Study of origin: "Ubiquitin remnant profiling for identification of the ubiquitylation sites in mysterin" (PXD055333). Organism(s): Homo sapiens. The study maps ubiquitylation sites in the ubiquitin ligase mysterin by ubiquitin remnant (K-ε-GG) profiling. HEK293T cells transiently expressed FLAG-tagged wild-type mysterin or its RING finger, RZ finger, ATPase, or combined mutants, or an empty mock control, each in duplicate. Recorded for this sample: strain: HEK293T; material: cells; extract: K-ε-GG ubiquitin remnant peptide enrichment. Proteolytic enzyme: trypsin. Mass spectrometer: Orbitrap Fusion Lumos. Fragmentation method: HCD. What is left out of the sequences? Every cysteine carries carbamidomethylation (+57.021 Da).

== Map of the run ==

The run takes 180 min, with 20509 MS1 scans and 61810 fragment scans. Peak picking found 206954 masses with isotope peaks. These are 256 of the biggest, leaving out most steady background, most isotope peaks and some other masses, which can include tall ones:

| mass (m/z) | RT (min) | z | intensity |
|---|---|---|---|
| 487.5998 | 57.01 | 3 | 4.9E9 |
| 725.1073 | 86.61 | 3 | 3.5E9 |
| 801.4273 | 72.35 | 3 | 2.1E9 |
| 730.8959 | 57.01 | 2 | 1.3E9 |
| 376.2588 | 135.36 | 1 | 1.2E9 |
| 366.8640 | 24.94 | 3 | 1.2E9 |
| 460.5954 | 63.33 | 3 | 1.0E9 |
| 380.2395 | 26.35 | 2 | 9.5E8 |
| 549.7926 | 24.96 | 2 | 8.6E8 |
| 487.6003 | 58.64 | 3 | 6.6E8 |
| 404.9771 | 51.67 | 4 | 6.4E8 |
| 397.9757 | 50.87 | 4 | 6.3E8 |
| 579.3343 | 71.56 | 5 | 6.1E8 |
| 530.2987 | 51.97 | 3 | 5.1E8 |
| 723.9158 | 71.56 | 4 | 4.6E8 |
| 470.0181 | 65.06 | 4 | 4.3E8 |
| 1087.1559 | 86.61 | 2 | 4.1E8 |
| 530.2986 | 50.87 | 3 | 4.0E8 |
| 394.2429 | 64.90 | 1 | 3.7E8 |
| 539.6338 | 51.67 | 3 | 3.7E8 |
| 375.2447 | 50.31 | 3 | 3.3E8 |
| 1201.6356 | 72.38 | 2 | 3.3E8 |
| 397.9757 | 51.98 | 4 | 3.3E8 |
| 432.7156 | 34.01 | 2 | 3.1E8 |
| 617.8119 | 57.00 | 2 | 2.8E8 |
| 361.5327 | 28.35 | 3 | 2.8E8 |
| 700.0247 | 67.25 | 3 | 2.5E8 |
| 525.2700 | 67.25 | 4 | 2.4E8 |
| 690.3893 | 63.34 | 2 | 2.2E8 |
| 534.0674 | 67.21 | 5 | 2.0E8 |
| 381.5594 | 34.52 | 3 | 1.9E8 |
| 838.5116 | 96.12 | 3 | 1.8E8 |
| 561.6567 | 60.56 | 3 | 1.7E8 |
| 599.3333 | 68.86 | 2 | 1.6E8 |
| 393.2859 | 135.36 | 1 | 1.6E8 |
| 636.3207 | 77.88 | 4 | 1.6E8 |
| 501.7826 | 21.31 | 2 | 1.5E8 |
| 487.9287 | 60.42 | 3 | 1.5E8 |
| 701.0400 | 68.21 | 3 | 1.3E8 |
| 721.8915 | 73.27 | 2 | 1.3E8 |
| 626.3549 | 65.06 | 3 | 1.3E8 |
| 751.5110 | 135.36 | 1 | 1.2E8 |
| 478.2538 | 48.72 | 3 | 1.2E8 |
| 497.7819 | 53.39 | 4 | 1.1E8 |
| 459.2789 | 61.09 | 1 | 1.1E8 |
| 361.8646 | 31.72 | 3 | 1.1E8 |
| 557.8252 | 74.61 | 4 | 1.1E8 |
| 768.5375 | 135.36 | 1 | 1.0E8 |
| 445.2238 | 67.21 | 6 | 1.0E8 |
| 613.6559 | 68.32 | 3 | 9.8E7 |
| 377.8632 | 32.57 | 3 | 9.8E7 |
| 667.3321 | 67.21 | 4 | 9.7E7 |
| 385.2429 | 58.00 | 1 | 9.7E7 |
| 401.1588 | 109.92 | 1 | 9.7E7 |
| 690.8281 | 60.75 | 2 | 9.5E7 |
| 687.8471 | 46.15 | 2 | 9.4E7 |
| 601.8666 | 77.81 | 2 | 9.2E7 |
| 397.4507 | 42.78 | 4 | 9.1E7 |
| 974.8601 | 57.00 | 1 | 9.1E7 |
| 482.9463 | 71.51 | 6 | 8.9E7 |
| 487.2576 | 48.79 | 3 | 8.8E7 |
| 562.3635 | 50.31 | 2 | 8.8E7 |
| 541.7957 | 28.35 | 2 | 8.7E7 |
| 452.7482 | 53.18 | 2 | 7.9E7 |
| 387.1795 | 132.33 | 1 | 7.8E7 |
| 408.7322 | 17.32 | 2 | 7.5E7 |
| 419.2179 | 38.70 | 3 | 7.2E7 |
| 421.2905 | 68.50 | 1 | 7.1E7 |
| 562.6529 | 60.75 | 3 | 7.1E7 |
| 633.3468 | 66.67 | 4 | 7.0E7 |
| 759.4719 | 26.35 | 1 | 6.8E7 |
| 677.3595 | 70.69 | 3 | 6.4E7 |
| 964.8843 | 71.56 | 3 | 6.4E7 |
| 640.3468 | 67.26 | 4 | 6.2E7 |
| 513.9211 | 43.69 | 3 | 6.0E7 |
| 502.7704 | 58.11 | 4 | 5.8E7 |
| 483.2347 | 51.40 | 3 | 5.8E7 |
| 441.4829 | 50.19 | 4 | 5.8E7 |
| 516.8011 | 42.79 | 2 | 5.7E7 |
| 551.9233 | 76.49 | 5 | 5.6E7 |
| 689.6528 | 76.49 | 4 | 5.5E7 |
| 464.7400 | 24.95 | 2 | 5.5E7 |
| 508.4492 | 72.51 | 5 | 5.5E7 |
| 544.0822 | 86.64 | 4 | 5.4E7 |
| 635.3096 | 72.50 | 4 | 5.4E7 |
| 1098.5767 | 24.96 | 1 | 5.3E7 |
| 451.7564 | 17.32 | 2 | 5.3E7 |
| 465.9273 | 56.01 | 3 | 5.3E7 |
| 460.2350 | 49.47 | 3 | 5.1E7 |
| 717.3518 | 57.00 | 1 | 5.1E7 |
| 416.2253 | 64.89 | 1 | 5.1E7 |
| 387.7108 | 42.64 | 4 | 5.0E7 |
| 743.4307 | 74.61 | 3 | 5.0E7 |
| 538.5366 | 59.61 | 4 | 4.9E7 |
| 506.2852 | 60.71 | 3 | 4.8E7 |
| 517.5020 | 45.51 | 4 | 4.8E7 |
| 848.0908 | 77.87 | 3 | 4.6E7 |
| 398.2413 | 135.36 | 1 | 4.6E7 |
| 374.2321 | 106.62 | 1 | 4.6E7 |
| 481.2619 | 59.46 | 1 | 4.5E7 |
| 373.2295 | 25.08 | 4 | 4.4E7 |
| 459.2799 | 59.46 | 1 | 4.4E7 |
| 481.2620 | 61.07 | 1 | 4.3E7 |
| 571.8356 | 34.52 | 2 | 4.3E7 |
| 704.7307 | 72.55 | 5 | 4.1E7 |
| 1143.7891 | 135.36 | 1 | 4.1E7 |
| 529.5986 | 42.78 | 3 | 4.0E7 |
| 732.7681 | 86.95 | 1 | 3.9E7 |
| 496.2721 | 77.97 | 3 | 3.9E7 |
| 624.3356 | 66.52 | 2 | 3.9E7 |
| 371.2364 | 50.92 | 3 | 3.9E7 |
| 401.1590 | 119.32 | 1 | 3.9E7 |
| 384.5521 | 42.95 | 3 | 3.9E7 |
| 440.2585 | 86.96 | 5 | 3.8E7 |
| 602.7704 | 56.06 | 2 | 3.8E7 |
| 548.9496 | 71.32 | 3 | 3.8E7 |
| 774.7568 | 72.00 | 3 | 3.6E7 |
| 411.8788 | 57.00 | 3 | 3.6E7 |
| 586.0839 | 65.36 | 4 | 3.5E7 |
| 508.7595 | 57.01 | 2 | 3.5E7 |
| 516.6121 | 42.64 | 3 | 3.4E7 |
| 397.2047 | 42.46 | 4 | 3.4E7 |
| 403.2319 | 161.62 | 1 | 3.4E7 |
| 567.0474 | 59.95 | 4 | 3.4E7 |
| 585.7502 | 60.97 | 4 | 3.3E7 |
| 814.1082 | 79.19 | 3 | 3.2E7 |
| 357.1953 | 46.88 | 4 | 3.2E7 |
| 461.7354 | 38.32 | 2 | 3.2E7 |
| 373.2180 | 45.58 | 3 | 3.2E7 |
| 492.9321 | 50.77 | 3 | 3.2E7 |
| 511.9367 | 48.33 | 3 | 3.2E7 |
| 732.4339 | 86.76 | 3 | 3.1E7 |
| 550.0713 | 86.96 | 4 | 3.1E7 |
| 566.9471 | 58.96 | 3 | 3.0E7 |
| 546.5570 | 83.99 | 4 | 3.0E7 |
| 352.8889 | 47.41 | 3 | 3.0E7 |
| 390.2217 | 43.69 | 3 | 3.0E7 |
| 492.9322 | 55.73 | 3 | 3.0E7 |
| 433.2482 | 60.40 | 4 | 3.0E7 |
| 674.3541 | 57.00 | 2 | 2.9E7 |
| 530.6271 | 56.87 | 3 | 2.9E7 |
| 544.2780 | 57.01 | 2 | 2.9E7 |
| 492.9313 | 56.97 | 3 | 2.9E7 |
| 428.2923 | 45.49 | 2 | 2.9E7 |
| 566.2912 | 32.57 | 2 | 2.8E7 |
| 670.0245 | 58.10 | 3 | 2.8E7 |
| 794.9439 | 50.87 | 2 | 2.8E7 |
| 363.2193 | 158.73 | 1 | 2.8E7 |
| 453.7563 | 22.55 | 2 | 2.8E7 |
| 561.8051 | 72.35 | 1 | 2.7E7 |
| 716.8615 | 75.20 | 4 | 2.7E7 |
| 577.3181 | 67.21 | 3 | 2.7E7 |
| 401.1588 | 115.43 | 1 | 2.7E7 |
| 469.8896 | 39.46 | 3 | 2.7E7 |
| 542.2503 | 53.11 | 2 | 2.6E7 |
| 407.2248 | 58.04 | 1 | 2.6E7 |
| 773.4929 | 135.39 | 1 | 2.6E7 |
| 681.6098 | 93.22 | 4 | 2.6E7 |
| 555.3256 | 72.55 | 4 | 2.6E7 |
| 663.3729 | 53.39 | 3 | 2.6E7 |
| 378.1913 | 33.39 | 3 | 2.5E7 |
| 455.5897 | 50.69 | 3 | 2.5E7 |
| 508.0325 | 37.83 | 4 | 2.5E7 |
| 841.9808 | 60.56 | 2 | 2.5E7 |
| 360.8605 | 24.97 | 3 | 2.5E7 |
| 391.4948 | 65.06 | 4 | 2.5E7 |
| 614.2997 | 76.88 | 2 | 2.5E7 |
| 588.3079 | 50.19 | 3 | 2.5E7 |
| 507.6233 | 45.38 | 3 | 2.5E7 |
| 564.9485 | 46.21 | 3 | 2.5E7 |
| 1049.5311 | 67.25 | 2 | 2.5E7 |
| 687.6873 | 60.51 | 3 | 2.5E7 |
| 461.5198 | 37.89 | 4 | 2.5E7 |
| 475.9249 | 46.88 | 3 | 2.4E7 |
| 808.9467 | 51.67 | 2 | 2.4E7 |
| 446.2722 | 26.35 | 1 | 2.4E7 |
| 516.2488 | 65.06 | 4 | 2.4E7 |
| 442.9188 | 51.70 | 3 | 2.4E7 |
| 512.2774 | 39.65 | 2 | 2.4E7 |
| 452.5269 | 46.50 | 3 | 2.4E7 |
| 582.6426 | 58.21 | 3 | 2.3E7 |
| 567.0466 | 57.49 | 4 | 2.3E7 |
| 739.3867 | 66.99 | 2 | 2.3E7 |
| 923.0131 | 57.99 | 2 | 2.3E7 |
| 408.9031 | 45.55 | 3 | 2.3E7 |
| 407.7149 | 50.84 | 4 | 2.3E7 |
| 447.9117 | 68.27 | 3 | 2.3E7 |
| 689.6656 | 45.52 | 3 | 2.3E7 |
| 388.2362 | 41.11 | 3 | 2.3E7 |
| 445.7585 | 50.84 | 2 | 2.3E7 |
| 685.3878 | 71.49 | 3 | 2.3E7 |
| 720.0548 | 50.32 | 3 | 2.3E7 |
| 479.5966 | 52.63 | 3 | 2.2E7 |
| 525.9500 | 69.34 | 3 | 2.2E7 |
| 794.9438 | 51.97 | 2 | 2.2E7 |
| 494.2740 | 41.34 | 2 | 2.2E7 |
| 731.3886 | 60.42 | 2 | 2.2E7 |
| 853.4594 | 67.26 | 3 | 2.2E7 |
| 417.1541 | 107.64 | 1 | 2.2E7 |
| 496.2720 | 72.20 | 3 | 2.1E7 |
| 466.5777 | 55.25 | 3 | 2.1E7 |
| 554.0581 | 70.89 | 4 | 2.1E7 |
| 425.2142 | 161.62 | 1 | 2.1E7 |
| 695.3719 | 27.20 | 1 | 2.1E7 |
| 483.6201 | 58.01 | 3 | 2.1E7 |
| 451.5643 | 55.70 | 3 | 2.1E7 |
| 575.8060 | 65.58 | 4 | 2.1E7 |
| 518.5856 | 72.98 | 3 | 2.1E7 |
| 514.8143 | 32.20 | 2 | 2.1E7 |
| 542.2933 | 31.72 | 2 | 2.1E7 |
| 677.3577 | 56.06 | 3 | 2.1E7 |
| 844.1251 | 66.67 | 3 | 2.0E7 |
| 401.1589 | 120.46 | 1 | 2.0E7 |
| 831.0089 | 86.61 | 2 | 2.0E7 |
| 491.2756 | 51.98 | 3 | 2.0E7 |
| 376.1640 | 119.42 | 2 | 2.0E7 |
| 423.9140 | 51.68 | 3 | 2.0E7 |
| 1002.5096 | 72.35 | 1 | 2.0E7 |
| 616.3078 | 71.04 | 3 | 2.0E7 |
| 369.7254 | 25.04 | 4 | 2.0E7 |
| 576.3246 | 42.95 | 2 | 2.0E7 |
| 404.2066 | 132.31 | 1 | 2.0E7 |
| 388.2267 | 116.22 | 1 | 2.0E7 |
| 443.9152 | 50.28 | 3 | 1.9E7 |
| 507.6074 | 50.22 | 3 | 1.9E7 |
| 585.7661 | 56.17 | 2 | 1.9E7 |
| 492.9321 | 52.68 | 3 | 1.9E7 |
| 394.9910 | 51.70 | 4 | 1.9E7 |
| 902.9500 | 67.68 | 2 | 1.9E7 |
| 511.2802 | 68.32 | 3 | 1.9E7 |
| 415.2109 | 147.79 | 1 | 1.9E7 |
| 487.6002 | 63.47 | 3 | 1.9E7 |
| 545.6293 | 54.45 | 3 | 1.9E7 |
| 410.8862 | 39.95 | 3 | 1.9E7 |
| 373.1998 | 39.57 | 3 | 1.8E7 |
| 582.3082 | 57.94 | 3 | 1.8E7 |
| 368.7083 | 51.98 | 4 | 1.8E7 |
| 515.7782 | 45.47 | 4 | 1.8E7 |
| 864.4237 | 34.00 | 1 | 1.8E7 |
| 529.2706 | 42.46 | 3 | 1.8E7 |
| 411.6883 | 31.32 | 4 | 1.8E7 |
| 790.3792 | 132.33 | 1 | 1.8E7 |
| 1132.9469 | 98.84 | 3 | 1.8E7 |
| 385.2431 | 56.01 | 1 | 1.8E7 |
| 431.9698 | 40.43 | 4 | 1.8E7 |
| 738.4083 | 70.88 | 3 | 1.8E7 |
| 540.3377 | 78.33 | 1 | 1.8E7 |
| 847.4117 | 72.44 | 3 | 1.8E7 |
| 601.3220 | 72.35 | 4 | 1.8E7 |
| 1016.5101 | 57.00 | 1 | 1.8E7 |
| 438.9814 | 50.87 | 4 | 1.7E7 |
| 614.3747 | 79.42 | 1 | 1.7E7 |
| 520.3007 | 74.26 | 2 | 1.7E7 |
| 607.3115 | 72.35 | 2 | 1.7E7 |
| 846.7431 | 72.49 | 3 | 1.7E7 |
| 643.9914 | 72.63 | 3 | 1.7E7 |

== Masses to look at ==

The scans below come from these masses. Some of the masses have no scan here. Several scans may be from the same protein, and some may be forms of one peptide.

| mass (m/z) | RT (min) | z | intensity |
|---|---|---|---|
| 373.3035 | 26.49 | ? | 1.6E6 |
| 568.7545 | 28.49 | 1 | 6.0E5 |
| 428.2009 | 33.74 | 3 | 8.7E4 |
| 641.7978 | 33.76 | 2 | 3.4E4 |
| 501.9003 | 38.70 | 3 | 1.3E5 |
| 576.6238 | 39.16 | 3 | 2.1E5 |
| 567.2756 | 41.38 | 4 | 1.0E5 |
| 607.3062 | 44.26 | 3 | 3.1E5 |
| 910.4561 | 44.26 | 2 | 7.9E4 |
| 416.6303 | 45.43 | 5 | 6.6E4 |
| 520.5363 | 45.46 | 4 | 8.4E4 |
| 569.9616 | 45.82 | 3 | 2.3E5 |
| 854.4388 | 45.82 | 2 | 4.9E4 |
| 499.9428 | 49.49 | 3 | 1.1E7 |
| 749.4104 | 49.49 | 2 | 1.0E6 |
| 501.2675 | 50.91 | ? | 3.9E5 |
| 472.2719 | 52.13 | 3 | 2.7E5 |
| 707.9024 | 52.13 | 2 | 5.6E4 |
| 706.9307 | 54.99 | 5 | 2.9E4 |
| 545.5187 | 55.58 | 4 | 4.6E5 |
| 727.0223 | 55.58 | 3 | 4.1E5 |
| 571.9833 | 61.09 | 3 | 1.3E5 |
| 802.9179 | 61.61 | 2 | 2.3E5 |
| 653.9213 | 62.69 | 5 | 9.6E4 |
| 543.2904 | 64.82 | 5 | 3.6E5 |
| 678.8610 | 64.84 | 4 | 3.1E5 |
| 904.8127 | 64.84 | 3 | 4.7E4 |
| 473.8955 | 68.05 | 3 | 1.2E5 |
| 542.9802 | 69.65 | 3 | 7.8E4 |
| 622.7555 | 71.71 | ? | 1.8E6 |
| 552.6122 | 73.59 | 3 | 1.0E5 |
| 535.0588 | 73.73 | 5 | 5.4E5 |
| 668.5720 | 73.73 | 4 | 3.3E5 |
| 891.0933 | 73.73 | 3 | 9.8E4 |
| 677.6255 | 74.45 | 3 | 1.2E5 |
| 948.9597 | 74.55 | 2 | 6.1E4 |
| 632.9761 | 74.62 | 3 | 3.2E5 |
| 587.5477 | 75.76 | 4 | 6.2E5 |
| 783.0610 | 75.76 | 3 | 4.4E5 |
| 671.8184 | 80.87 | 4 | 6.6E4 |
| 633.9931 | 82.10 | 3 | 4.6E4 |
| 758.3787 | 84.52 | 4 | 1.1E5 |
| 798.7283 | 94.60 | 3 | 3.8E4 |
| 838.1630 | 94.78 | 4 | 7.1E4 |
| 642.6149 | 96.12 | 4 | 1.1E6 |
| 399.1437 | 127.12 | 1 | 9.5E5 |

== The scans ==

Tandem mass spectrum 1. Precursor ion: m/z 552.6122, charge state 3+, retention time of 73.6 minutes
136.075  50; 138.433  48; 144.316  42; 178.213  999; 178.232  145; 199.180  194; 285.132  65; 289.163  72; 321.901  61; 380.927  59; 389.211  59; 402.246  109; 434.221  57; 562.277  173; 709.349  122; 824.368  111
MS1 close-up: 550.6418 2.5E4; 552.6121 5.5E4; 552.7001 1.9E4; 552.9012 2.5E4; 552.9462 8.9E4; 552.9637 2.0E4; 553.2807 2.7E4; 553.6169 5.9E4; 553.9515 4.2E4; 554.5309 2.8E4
Best match: LLK(gg)DFTDFCINR [fairly high]
Ions assigned:
- a2, 199.180
- y2, 289.163
- y3, 402.246
- y4, 562.277
- y5, 709.349
- y6, 824.368

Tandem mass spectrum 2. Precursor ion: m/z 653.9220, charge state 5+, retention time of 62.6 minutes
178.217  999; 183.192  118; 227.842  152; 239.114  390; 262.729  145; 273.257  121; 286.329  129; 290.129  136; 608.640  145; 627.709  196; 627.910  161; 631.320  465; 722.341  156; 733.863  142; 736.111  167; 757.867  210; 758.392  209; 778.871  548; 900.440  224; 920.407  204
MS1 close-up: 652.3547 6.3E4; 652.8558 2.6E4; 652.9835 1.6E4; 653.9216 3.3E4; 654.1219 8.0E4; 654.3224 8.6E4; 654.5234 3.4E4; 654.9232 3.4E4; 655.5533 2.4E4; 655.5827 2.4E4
Best match: THSPSSK(gg)DEQSIGLKDSLLAHSSDPVEMR [very low]; alternatively THSPSSKDEQSIGLK(gg)DSLLAHSSDPVEMR [very low]
The fragments leave the site open.
Ions assigned (best match):
- b2, 239.114
- b6-H2O(2+), 290.129
- y5, 631.320
- y14(2+), 778.871
- y8, 920.407

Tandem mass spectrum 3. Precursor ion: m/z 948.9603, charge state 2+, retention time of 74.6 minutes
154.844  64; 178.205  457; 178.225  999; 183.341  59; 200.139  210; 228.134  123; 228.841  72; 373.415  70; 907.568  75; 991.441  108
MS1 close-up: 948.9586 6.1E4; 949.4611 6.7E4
Best match: NLSSPFIFHEK(gg)TSEF [low]
Ions assigned:
- a2, 200.139
- b2, 228.134
- y7, 991.441

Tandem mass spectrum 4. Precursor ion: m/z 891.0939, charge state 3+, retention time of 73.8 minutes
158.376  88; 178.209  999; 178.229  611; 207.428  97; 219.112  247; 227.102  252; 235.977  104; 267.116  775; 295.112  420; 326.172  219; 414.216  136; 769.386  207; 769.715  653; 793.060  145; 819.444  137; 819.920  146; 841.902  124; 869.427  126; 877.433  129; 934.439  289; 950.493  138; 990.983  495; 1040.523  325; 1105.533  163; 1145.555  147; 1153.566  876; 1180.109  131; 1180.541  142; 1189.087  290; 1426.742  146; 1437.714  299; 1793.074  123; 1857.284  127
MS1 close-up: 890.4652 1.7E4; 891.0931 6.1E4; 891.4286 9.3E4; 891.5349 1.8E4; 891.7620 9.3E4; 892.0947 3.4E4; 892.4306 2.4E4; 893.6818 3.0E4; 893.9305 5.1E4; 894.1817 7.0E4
Best match: YMAPEVLDDSINMK(gg)HFESFKR [fairly high]
Ions assigned:
- internal PE, 227.102
- a2, 267.116
- b2, 295.112
- internal PEV, 326.172
- y18(3+), 769.386
- y19(3+), 793.060
- y14(2+), 934.439
- y7, 950.493
- y15(2+), 990.983
- y16(2+), 1040.523
- y18(2+), 1153.566
- y19(2+), 1189.087
- y10, 1437.714

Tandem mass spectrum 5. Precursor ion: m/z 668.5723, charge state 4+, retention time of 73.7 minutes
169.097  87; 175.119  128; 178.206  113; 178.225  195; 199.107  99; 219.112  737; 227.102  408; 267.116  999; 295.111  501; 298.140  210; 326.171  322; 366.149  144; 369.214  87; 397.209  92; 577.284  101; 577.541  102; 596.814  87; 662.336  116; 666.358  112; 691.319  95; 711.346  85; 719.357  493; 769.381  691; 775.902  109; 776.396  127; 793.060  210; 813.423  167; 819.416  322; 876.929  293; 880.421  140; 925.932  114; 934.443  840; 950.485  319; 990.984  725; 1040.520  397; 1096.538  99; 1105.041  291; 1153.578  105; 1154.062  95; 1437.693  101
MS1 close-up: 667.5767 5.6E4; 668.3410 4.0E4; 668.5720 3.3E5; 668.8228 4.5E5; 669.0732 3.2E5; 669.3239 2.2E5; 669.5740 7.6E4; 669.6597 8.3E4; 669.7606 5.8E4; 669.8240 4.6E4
Same neutral mass as scan 4, at another charge and at about the same time. The peaks in common include scan 4's b2, y7, y14(2+), y15(2+), y16(2+), y18(3+) and y19(3+).
Best match: YMAPEVLDDSINMK(gg)HFESFKR [high]
Ions assigned:
- internal AP, 169.097
- y1, 175.119
- internal PE-CO, 199.107
- internal PE, 227.102
- a2, 267.116
- b2, 295.111
- internal APE, 298.140
- internal PEV, 326.171
- b3, 366.149
- internal APEV, 397.209
- y18(4+), 577.284
- y8(2+), 596.814
- y9(2+), 662.336
- y5, 666.358
- b6, 691.319
- y10(2+), 719.357
- y18(3+), 769.381
- y11(2+), 775.902
- y19(3+), 793.060
- y6, 813.423
- y12(2+), 819.416
- y13(2+), 876.929
- y14-NH3(2+), 925.932
- y14(2+), 934.443
- y7, 950.485
- y15(2+), 990.984
- y16(2+), 1040.520
- y17(2+), 1105.041

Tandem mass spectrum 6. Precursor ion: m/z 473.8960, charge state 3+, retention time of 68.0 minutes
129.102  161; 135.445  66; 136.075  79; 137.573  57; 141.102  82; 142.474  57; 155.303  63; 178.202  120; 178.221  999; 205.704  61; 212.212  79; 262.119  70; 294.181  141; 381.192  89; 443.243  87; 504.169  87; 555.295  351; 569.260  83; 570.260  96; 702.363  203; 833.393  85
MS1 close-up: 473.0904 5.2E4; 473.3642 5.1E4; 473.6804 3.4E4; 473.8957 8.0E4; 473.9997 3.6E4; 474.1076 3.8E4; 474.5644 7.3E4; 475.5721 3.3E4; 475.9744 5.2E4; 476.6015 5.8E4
Best match: NTK(gg)EMFGGFFK [fairly high]
Ions assigned:
- y1-H2O, 129.102
- internal FGG, 262.119
- y2, 294.181
- y5, 555.295
- b4-H2O, 569.260
- b4-NH3, 570.260
- y6, 702.363
- y7, 833.393

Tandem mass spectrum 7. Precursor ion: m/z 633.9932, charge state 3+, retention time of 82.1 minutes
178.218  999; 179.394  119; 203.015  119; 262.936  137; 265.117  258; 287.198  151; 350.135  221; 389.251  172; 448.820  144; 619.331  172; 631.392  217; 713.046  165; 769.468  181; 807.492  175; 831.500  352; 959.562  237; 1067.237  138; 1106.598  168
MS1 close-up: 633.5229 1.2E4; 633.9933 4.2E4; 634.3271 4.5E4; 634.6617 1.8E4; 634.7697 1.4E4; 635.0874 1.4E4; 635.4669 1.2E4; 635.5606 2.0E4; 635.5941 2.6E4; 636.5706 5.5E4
Best match: YEGVVDMFQTVK(gg)TLR [fairly high]
Ions assigned:
- a2, 265.117
- b3, 350.135
- y3, 389.251
- y9(2+), 619.331
- y4, 631.392
- y6, 831.500
- y7, 959.562

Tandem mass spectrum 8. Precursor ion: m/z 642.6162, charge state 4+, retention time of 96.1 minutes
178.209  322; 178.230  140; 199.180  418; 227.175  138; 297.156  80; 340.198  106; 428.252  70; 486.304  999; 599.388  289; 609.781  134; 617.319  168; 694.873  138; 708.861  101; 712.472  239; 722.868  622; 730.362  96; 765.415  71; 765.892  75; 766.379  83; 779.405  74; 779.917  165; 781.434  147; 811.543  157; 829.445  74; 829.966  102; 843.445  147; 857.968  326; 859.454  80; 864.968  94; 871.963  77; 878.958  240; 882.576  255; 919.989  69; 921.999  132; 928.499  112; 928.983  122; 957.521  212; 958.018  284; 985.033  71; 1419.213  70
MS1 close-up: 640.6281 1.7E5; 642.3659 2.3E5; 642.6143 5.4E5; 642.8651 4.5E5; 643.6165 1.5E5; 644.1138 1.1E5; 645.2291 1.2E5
Best match: none found

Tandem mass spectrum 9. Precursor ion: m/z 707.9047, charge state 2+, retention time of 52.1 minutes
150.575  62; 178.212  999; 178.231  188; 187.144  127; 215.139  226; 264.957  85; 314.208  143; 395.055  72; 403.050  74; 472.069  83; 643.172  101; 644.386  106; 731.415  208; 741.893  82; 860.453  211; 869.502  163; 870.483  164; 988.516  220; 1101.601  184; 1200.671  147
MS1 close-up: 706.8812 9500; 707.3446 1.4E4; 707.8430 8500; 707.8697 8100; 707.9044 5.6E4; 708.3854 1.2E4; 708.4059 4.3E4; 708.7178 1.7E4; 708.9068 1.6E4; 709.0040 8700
Best match: TIVLQESIGK(gg)GR [high]
Ions assigned:
- a2, 187.144
- b2, 215.139
- b3, 314.208
- y5, 644.386
- y6, 731.415
- y7, 860.453
- y8, 988.516
- y9, 1101.601
- y10, 1200.671

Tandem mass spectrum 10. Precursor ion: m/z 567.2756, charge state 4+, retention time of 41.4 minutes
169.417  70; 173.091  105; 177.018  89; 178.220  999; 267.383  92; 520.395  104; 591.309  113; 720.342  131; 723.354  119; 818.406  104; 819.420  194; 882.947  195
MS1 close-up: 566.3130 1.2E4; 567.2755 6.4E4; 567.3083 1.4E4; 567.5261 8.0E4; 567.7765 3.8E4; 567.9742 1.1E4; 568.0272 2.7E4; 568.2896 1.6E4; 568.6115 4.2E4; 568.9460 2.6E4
Best match: TADSQETKESQK(gg)VELSESR [low]; alternatively TADSQETK(gg)ESQKVELSESR [very low]
The fragments leave the site open.
Ions assigned (best match):
- b2, 173.091
- y5, 591.309
- y6, 720.342
- y7, 819.420

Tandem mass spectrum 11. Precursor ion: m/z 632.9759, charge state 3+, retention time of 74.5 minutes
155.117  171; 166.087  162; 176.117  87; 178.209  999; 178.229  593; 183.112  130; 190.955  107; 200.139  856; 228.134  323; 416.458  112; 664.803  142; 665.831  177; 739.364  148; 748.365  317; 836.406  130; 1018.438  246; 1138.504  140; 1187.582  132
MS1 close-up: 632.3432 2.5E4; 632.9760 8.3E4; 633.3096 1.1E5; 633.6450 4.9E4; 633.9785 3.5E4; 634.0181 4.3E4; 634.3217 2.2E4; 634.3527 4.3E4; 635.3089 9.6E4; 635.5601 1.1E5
Best match: NLSSPFIFHEK(gg)TSEF [fairly high]
Ions assigned:
- y1, 166.087
- a2, 200.139
- b2, 228.134
- y11-H2O(2+), 739.364
- y11(2+), 748.365
- y8, 1138.504

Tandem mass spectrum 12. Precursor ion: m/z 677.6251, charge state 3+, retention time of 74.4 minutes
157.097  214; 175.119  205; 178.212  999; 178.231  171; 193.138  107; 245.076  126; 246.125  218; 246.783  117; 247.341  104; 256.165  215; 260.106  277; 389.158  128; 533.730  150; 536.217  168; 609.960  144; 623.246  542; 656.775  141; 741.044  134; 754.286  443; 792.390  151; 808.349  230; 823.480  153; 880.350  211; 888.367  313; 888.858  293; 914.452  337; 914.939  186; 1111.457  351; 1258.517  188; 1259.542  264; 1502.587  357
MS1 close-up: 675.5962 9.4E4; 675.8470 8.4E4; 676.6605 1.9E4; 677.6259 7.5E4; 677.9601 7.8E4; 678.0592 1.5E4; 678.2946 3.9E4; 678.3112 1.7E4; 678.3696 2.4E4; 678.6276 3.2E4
Best match: GVVCIDEFDK(gg)MSDMDR [high]
Ions assigned:
- b2, 157.097
- y1, 175.119
- internal DE, 245.076
- b3, 256.165
- internal VC, 260.106
- y4, 536.217
- y5, 623.246
- y6, 754.286
- y12(2+), 808.349
- y13(2+), 888.367
- y8, 1111.457
- y9, 1258.517
- y11, 1502.587

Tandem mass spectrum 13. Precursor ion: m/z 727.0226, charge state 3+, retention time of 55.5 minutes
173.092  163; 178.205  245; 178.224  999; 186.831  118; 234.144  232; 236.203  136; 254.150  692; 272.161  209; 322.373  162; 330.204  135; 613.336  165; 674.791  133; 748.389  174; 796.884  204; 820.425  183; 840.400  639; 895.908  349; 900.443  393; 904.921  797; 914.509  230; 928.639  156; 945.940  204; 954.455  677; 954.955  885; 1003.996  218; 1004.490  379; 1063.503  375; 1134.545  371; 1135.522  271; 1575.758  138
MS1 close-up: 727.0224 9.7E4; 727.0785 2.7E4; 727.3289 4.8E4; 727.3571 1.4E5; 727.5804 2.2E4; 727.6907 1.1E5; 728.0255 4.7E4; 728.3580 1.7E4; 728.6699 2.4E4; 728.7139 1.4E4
Best match: ATVVESSEK(gg)AYSEAHEISK [high]
Ions assigned:
- b2, 173.092
- y2, 234.144
- b3-H2O, 254.150
- b3, 272.161
- y3-NH3, 330.204
- y5, 613.336
- y13(2+), 796.884
- y14(2+), 840.400
- y15-H2O(2+), 895.908
- y8, 900.443
- y15(2+), 904.921
- y16-NH3(2+), 945.940
- y16(2+), 954.455
- y16(2+) isotope, 954.955
- y17(2+), 1003.996
- y17(2+) isotope, 1004.490
- y9, 1063.503
- y10, 1134.545

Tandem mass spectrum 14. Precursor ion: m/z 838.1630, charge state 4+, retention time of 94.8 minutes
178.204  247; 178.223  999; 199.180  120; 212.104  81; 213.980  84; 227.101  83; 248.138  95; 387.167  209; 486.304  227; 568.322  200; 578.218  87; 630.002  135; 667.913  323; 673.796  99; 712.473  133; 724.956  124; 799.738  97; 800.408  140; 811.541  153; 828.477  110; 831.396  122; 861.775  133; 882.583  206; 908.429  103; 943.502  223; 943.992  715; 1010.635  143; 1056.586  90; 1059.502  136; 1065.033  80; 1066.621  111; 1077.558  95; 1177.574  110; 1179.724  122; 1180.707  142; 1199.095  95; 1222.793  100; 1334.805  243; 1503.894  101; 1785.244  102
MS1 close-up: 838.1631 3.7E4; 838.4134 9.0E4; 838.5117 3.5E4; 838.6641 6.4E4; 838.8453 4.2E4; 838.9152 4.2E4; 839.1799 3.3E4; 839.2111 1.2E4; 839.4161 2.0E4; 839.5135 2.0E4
Best match: QFQFTDWPEQGVPK(gg)TGEGFIDFIGQVHK [fairly high]
Ions assigned:
- a2, 248.138
- b3-NH3, 387.167
- y5, 568.322
- y21(3+), 799.738
- y7, 828.477
- y22(3+), 861.775
- y8, 943.502
- y16(2+), 943.992
- y9, 1056.586
- y19-NH3(2+), 1077.558

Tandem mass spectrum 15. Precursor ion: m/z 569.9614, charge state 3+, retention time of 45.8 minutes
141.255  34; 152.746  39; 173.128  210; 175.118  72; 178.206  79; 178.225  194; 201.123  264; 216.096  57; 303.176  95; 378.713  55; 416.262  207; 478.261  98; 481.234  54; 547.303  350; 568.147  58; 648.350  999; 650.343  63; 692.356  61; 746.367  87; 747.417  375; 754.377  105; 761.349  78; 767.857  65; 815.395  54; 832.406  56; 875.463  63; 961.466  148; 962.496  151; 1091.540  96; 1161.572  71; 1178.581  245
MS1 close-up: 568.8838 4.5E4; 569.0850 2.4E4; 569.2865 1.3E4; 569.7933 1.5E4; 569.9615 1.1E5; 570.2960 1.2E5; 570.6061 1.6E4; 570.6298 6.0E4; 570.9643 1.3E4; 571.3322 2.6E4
Best match: VTSK(gg)SESQVTMLQR [high]
Ions assigned:
- a2, 173.128
- y1, 175.118
- b2, 201.123
- internal SQ, 216.096
- y2, 303.176
- y3, 416.262
- b8(2+), 481.234
- y4, 547.303
- y5, 648.350
- b6, 746.367
- y6, 747.417
- y12(2+), 754.377
- b7-H2O, 815.395
- y7, 875.463
- b8, 961.466
- y8, 962.496
- y9, 1091.540
- b10, 1161.572
- y10, 1178.581

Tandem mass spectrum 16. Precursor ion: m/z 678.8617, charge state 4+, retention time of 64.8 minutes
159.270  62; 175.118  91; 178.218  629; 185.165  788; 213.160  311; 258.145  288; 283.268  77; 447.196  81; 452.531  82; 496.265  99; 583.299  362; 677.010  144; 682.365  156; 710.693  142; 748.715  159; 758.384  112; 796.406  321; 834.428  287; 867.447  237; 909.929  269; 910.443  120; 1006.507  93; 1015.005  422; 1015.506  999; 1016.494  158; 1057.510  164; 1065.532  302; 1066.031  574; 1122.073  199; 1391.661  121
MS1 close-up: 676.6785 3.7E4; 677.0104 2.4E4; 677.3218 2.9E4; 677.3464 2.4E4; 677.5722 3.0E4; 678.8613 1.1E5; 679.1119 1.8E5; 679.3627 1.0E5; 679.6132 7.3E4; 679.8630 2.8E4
Best match: IVSGIITPIHEQWEK(gg)ANVSSPHR [high]
Ions assigned:
- y1, 175.118
- a2, 185.165
- b2, 213.160
- internal SGI, 258.145
- y4, 496.265
- y5, 583.299
- y16(3+), 677.010
- y6, 682.365
- y17(3+), 710.693
- y7, 796.406
- y8, 867.447
- y14(2+), 909.929
- y16-NH3(2+), 1006.507
- y16(2+), 1015.005
- y16(2+) isotope, 1015.506
- y17(2+), 1065.532
- y17(2+) isotope, 1066.031
- y18(2+), 1122.073

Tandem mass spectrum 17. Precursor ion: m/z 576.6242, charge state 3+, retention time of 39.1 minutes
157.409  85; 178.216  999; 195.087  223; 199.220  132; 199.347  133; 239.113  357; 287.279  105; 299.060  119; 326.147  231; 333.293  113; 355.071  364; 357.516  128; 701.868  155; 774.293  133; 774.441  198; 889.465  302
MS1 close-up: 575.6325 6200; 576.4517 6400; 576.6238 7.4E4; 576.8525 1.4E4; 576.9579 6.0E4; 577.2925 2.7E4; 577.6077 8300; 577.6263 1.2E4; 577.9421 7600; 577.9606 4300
Best match: THSPSSK(gg)DEQSIGLK [fairly high]
Ions assigned:
- b2, 239.113
- b3, 326.147
- y12(2+), 701.868
- y7, 774.441
- y8, 889.465

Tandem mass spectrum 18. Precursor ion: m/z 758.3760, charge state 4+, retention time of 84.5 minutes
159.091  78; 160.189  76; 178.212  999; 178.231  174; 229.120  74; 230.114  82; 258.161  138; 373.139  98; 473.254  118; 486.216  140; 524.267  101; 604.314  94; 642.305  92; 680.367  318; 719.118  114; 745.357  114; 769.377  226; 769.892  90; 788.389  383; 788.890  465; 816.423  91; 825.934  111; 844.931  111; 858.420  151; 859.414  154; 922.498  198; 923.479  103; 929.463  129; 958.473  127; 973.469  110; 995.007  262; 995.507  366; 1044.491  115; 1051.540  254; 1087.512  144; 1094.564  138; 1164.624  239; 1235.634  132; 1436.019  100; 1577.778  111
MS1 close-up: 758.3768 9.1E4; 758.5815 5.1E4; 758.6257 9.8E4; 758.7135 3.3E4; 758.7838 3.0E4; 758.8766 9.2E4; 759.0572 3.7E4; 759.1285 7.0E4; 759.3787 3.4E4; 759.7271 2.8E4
Best match: VMK(gg)GVDDLDFFIGDEAIEK(gg)PTYATK [very low]
Ions assigned:
- b3, 473.254
- y6, 680.367
- y14-H2O(2+), 816.423
- y7, 922.498
- y8, 1051.540
- b9, 1087.512
- y9, 1164.624

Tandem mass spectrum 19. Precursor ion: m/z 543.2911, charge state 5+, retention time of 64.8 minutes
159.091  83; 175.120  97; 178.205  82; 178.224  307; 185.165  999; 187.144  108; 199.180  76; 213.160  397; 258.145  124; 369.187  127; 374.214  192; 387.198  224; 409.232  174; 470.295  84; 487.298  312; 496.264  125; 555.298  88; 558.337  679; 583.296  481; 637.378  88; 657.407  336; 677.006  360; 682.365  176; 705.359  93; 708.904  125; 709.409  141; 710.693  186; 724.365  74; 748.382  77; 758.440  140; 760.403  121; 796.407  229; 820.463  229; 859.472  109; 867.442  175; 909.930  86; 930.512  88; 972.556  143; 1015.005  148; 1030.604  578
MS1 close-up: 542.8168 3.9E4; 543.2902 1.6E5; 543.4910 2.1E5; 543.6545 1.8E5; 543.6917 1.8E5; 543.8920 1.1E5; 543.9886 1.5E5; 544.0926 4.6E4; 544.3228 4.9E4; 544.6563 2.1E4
Same neutral mass as scan 16, at another charge and at about the same time. Recurring here: that scan's y5, y6, y7, y8, y14(2+), y16(2+), y16(3+) and y17(3+).
Best match: IVSGIITPIHEQWEK(gg)ANVSSPHR [high]
Ions assigned:
- Imm-W, 159.091
- y1, 175.120
- a2, 185.165
- b2, 213.160
- internal SGI, 258.145
- y3, 409.232
- b5, 470.295
- y4, 496.264
- y9(2+), 555.298
- y5, 583.296
- y16(3+), 677.006
- y6, 682.365
- y17(3+), 710.693
- y18(3+), 748.382
- y7, 796.407
- y8, 867.442
- y14(2+), 909.930
- y16(2+), 1015.005

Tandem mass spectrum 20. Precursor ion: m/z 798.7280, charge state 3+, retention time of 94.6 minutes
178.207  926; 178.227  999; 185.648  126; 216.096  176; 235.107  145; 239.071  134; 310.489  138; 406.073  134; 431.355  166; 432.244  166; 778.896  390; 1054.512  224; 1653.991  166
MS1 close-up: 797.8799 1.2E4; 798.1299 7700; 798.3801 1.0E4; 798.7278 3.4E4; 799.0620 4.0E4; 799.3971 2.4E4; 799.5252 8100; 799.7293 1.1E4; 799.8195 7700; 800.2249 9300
Best match: FSDFLLDPYK(gg)YMTLNPSTK [low]
Ions assigned:
- b2, 235.107
- y4, 432.244
- y12(2+), 778.896
- y9, 1054.512

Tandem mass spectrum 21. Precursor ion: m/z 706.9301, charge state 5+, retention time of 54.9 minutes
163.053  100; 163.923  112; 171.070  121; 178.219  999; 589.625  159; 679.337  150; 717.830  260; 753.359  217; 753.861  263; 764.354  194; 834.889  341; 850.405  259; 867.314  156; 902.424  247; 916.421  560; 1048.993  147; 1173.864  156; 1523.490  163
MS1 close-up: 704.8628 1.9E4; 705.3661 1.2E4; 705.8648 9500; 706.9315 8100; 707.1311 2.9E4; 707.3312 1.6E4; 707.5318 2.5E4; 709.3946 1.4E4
Best match: RRPHK(gg)EEEEEAYYPPAPPPYSETDSQASR [low]
Ions assigned:
- b11(2+), 753.359
- b11(2+) isotope, 753.861
- y7, 764.354
- b12(2+), 834.889
- y16(2+), 850.405
- b13(2+), 916.421
- b16(2+), 1048.993

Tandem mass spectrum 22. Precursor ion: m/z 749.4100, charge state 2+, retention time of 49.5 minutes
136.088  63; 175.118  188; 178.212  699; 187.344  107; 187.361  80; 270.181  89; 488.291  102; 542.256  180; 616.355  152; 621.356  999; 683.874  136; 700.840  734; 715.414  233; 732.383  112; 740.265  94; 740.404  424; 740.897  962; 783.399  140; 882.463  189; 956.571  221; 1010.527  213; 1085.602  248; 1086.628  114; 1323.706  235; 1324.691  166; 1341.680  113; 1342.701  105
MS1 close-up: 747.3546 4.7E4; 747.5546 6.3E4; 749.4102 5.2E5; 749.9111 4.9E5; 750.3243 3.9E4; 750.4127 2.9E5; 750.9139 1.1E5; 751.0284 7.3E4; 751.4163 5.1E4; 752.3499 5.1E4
Best match: (ac)-VDREQLVQK(gg)AR [high]
Ions assigned:
- y1, 175.118
- y3, 488.291
- b4, 542.256
- y4, 616.355
- y9(2+), 621.356
- y5, 715.414
- parent-H2O(2+), 740.404
- parent-NH3(2+), 740.897
- b6, 783.399
- b7, 882.463
- y7, 956.571
- b8, 1010.527
- y8, 1085.602
- b10, 1323.706

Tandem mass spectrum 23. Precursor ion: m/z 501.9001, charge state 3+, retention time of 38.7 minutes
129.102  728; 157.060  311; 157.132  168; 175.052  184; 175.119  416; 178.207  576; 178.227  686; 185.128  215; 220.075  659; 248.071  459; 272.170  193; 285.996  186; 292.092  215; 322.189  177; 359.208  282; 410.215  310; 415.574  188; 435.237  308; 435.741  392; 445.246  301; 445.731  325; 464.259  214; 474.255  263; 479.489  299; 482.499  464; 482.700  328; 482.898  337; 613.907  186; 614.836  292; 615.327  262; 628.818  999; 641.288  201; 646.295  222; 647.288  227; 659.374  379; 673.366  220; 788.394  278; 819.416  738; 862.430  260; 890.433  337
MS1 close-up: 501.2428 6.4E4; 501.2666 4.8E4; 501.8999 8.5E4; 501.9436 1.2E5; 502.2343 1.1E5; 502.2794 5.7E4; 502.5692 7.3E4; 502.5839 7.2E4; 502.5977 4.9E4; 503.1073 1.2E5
Best match: CSPEK(gg)DGLGSSPR [high]
Ions assigned:
- y1, 175.119
- a2, 220.075
- b2, 248.071
- y2, 272.170
- y3, 359.208
- y11(2+), 628.818
- internal PEK(gg)DG, 641.288
- y7, 673.366
- y8, 788.394

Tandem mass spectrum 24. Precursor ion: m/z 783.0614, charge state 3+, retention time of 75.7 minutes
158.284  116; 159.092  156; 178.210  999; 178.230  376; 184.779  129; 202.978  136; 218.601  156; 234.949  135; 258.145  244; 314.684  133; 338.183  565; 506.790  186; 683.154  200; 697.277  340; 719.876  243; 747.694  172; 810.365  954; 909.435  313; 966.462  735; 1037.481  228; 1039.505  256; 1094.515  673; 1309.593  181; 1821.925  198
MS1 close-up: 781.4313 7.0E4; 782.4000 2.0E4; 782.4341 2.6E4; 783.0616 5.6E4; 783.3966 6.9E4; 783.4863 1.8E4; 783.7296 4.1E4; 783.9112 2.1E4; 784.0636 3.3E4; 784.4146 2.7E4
Best match: SGLAAK(gg)HFIDVGAGVIDEDYR [fairly high]
Ions assigned:
- b3, 258.145
- y2, 338.183
- y5, 697.277
- b14(2+), 719.876
- y6, 810.365
- y7, 909.435
- y8, 966.462
- y9, 1037.481
- y10, 1094.515

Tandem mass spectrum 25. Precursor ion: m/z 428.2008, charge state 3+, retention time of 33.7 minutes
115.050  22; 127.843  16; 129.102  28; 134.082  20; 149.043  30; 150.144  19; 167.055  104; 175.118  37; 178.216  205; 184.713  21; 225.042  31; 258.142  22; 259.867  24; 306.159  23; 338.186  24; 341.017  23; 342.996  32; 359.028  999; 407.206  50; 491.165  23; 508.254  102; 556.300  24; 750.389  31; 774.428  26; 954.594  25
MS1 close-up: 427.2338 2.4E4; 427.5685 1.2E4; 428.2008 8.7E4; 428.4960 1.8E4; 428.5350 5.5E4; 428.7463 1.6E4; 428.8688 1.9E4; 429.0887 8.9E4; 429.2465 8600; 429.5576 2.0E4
Best match: MNTGEK(gg)TTMR [fairly high]
Ions assigned:
- y1, 175.118
- y2, 306.159
- y3, 407.206
- y4, 508.254
- y5, 750.389

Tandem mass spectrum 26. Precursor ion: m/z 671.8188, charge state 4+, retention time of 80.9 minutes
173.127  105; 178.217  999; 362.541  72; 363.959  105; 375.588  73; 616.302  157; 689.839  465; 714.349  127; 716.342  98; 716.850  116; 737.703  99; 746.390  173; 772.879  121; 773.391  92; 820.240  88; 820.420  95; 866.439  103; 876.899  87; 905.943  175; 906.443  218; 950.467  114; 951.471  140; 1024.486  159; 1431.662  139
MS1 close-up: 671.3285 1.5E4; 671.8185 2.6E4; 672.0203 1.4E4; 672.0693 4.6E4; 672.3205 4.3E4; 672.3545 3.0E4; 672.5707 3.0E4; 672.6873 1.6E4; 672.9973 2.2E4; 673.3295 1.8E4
Best match: EGSEAASK(gg)GDFLFSSDHLIEMATK [low]
Ions assigned:
- y11(2+), 616.302
- y12(2+), 689.839
- y19(3+), 737.703
- y13(2+), 746.390
- y16(2+), 905.943
- y16(2+) isotope, 906.443

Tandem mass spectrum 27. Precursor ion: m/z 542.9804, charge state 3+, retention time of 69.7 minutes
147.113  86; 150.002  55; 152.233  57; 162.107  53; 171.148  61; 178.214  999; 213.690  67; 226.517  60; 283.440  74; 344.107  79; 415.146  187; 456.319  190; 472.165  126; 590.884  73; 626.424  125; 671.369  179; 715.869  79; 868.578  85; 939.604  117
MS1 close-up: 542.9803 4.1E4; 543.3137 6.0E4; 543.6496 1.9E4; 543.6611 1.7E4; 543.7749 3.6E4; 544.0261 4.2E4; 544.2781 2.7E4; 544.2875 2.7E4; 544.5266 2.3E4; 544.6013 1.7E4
Best match: VSMEVAAAK(gg)GLPVLK [fairly high]
Ions assigned:
- y1, 147.113
- y4, 456.319
- y11(2+), 590.884
- y6, 626.424
- y7, 868.578
- y8, 939.604

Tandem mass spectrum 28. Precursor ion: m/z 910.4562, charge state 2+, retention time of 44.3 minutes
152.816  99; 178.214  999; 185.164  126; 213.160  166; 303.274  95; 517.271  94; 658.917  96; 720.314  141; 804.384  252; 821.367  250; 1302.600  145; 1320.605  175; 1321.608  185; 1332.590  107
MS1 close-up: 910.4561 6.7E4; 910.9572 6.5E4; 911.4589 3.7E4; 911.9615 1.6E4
Best match: VISSIEQK(gg)TSADGNEK [fairly high]
Ions assigned:
- a2, 185.164
- b2, 213.160
- y7, 720.314
- y14(2+), 804.384
- y8, 821.367
- y11-H2O, 1302.600
- y11, 1320.605
- y11 isotope, 1321.608

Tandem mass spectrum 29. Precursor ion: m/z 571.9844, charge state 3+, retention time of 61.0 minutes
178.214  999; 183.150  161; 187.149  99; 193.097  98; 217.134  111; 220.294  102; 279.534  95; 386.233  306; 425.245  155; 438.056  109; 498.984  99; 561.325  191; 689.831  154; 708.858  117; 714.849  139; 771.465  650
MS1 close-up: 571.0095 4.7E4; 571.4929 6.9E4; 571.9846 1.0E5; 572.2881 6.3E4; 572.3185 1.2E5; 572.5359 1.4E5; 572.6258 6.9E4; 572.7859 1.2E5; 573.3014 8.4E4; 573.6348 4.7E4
Best match: SGQIK(gg)SEVPLVDVTK [low]
Ions assigned:
- y7(2+), 386.233
- y5, 561.325
- y7, 771.465

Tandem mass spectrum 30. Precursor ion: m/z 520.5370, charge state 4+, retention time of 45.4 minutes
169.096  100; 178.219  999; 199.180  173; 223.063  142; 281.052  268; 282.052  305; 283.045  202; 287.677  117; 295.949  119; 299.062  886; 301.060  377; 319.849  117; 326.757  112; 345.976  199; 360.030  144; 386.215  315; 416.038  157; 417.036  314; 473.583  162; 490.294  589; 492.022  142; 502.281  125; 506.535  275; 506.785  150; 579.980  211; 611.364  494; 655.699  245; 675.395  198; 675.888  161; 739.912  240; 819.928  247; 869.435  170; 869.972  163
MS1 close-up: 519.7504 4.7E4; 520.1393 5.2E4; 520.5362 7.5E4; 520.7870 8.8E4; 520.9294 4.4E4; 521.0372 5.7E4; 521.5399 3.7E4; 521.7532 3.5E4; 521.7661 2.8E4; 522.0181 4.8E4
Best match: K(gg)VVCEQK(gg)LRPNIPNR [fairly high]
Ions assigned:
- y3, 386.215
- y8(2+), 490.294
- y13(3+), 579.980
- y9(2+), 611.364
- y10(2+), 675.395
- y11(2+), 739.912
- y12(2+), 819.928

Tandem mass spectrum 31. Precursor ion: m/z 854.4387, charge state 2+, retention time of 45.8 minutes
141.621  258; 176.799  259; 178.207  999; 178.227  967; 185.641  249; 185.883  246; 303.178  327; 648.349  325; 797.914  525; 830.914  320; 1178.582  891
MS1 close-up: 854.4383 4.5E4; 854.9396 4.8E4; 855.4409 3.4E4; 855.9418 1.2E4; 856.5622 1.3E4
The same neutral mass as scan 15, in a different charge state and at about the same time. Shared peaks include scan 15's y2, y5 and y10.
Best match: VTSK(gg)SESQVTMLQR [low]
Ions assigned:
- y2, 303.178
- y5, 648.349
- y10, 1178.582

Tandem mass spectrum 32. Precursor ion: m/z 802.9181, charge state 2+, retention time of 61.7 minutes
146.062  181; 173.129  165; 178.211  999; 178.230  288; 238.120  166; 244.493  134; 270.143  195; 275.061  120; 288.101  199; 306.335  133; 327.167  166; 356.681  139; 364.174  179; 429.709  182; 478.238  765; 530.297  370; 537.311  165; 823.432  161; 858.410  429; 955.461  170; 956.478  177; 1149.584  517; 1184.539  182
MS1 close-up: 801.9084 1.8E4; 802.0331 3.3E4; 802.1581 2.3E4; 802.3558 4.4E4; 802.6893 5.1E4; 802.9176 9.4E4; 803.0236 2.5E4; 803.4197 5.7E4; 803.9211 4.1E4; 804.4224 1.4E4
Best match: SLPSAPASK(gg)DPIGPGP [fairly high]
Ions assigned:
- a2, 173.129
- y3, 270.143
- y4, 327.167
- y6, 537.311
- y11, 1149.584

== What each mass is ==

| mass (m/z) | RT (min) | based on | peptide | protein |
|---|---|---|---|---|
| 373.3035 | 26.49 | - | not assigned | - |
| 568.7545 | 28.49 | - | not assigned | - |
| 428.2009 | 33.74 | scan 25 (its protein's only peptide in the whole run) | MNTGEK(gg)TTMR | STXBP1 (rests on one peptide) |
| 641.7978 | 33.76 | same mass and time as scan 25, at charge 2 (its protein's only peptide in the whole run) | MNTGEK(gg)TTMR | STXBP1 (rests on one peptide) |
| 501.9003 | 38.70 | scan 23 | CSPEK(gg)DGLGSSPR | SLC7A2 |
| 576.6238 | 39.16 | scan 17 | THSPSSK(gg)DEQSIGLK | PTPRF |
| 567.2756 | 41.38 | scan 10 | TADSQETKESQK(gg)VELSESR (only a guess) | MCM3, if the peptide is right |
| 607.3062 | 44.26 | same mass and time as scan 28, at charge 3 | VISSIEQK(gg)TSADGNEK | YWHAG |
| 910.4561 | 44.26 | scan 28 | VISSIEQK(gg)TSADGNEK | YWHAG |
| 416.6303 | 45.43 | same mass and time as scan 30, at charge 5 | K(gg)VVCEQK(gg)LRPNIPNR | TGFBR1 |
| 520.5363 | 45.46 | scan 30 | K(gg)VVCEQK(gg)LRPNIPNR | TGFBR1 |
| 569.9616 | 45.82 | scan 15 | VTSK(gg)SESQVTMLQR | SLC7A2 |
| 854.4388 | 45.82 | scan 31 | VTSK(gg)SESQVTMLQR (uncertain) | SLC7A2, if the peptide is right |
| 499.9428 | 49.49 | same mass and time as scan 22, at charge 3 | (ac)-VDREQLVQK(gg)AR | YWHAG |
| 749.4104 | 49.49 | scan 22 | (ac)-VDREQLVQK(gg)AR | YWHAG |
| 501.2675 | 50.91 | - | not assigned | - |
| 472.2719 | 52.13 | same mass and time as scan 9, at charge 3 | TIVLQESIGK(gg)GR | TGFBR1 |
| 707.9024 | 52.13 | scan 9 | TIVLQESIGK(gg)GR | TGFBR1 |
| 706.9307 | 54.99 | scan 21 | RRPHK(gg)EEEEEAYYPPAPPPYSETDSQASR (uncertain) | LSR, if the peptide is right |
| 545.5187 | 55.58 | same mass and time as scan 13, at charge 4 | ATVVESSEK(gg)AYSEAHEISK | YWHAG |
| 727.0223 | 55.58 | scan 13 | ATVVESSEK(gg)AYSEAHEISK | YWHAG |
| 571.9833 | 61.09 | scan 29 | SGQIK(gg)SEVPLVDVTK (uncertain) | MYO1B, if the peptide is right |
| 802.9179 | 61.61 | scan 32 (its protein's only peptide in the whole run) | SLPSAPASK(gg)DPIGPGP | LRRC3 (rests on one peptide) |
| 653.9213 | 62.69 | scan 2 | THSPSSK(gg)DEQSIGLKDSLLAHSSDPVEMR (only a guess) | PTPRF, if the peptide is right |
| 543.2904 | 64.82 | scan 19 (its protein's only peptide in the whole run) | IVSGIITPIHEQWEK(gg)ANVSSPHR | PSMF1 (rests on one peptide) |
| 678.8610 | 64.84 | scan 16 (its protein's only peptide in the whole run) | IVSGIITPIHEQWEK(gg)ANVSSPHR | PSMF1 (rests on one peptide) |
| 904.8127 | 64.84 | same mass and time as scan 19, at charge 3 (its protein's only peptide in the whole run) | IVSGIITPIHEQWEK(gg)ANVSSPHR | PSMF1 (rests on one peptide) |
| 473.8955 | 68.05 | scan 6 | NTK(gg)EMFGGFFK | SNX5 |
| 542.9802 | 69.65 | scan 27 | VSMEVAAAK(gg)GLPVLK | AGPAT3 |
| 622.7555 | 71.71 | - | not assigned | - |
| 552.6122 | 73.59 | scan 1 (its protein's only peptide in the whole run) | LLK(gg)DFTDFCINR | DEPDC5 (rests on one peptide) |
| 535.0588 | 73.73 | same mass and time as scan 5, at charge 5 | YMAPEVLDDSINMK(gg)HFESFKR | TGFBR1 |
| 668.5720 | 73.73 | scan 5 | YMAPEVLDDSINMK(gg)HFESFKR | TGFBR1 |
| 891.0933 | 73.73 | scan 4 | YMAPEVLDDSINMK(gg)HFESFKR | TGFBR1 |
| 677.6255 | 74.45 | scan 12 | GVVCIDEFDK(gg)MSDMDR | MCM3 |
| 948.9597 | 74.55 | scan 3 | NLSSPFIFHEK(gg)TSEF (uncertain) | SLC7A2, if the peptide is right |
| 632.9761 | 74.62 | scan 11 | NLSSPFIFHEK(gg)TSEF | SLC7A2 |
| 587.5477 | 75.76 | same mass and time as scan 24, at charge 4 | SGLAAK(gg)HFIDVGAGVIDEDYR | DUT |
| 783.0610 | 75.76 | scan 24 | SGLAAK(gg)HFIDVGAGVIDEDYR | DUT |
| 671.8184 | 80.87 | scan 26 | EGSEAASK(gg)GDFLFSSDHLIEMATK (uncertain) | MYO1B, if the peptide is right |
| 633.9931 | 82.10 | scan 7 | YEGVVDMFQTVK(gg)TLR | PTPRF |
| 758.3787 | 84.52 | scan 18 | VMK(gg)GVDDLDFFIGDEAIEK(gg)PTYATK (only a guess) | ACTR3, if the peptide is right |
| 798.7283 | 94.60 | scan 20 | FSDFLLDPYK(gg)YMTLNPSTK (uncertain) | BAZ1B, if the peptide is right |
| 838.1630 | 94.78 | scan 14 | QFQFTDWPEQGVPK(gg)TGEGFIDFIGQVHK | PTPRF |
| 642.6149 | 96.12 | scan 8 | not assigned | - |
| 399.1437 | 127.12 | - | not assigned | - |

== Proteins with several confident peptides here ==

- Scans 4, 5, 9 and 30: 3 peptides of TGF-beta receptor type-1 (TGFBR1, P36897). These scans cover residues 204-215, 378-398 and 443-457 of its 503 residues.
- Scans 7, 14 and 17: 3 peptides of Receptor-type tyrosine-protein phosphatase F (PTPRF, P10586). These scans cover residues 1289-1303, 1797-1824 and 1861-1875 of its 1907 residues. Scan 2 may belong here too.
- Scans 11, 15 and 23: 3 peptides of Cationic amino acid transporter 2 (SLC7A2, P52569). These scans cover residues 445-471 and 644-658 of its 658 residues. Scans 3 and 31 may belong here too.
- Scans 13, 22 and 28: 3 peptides of 14-3-3 protein gamma (YWHAG, P61981). These scans cover residues 2-12, 62-77 and 144-162 of its 247 residues.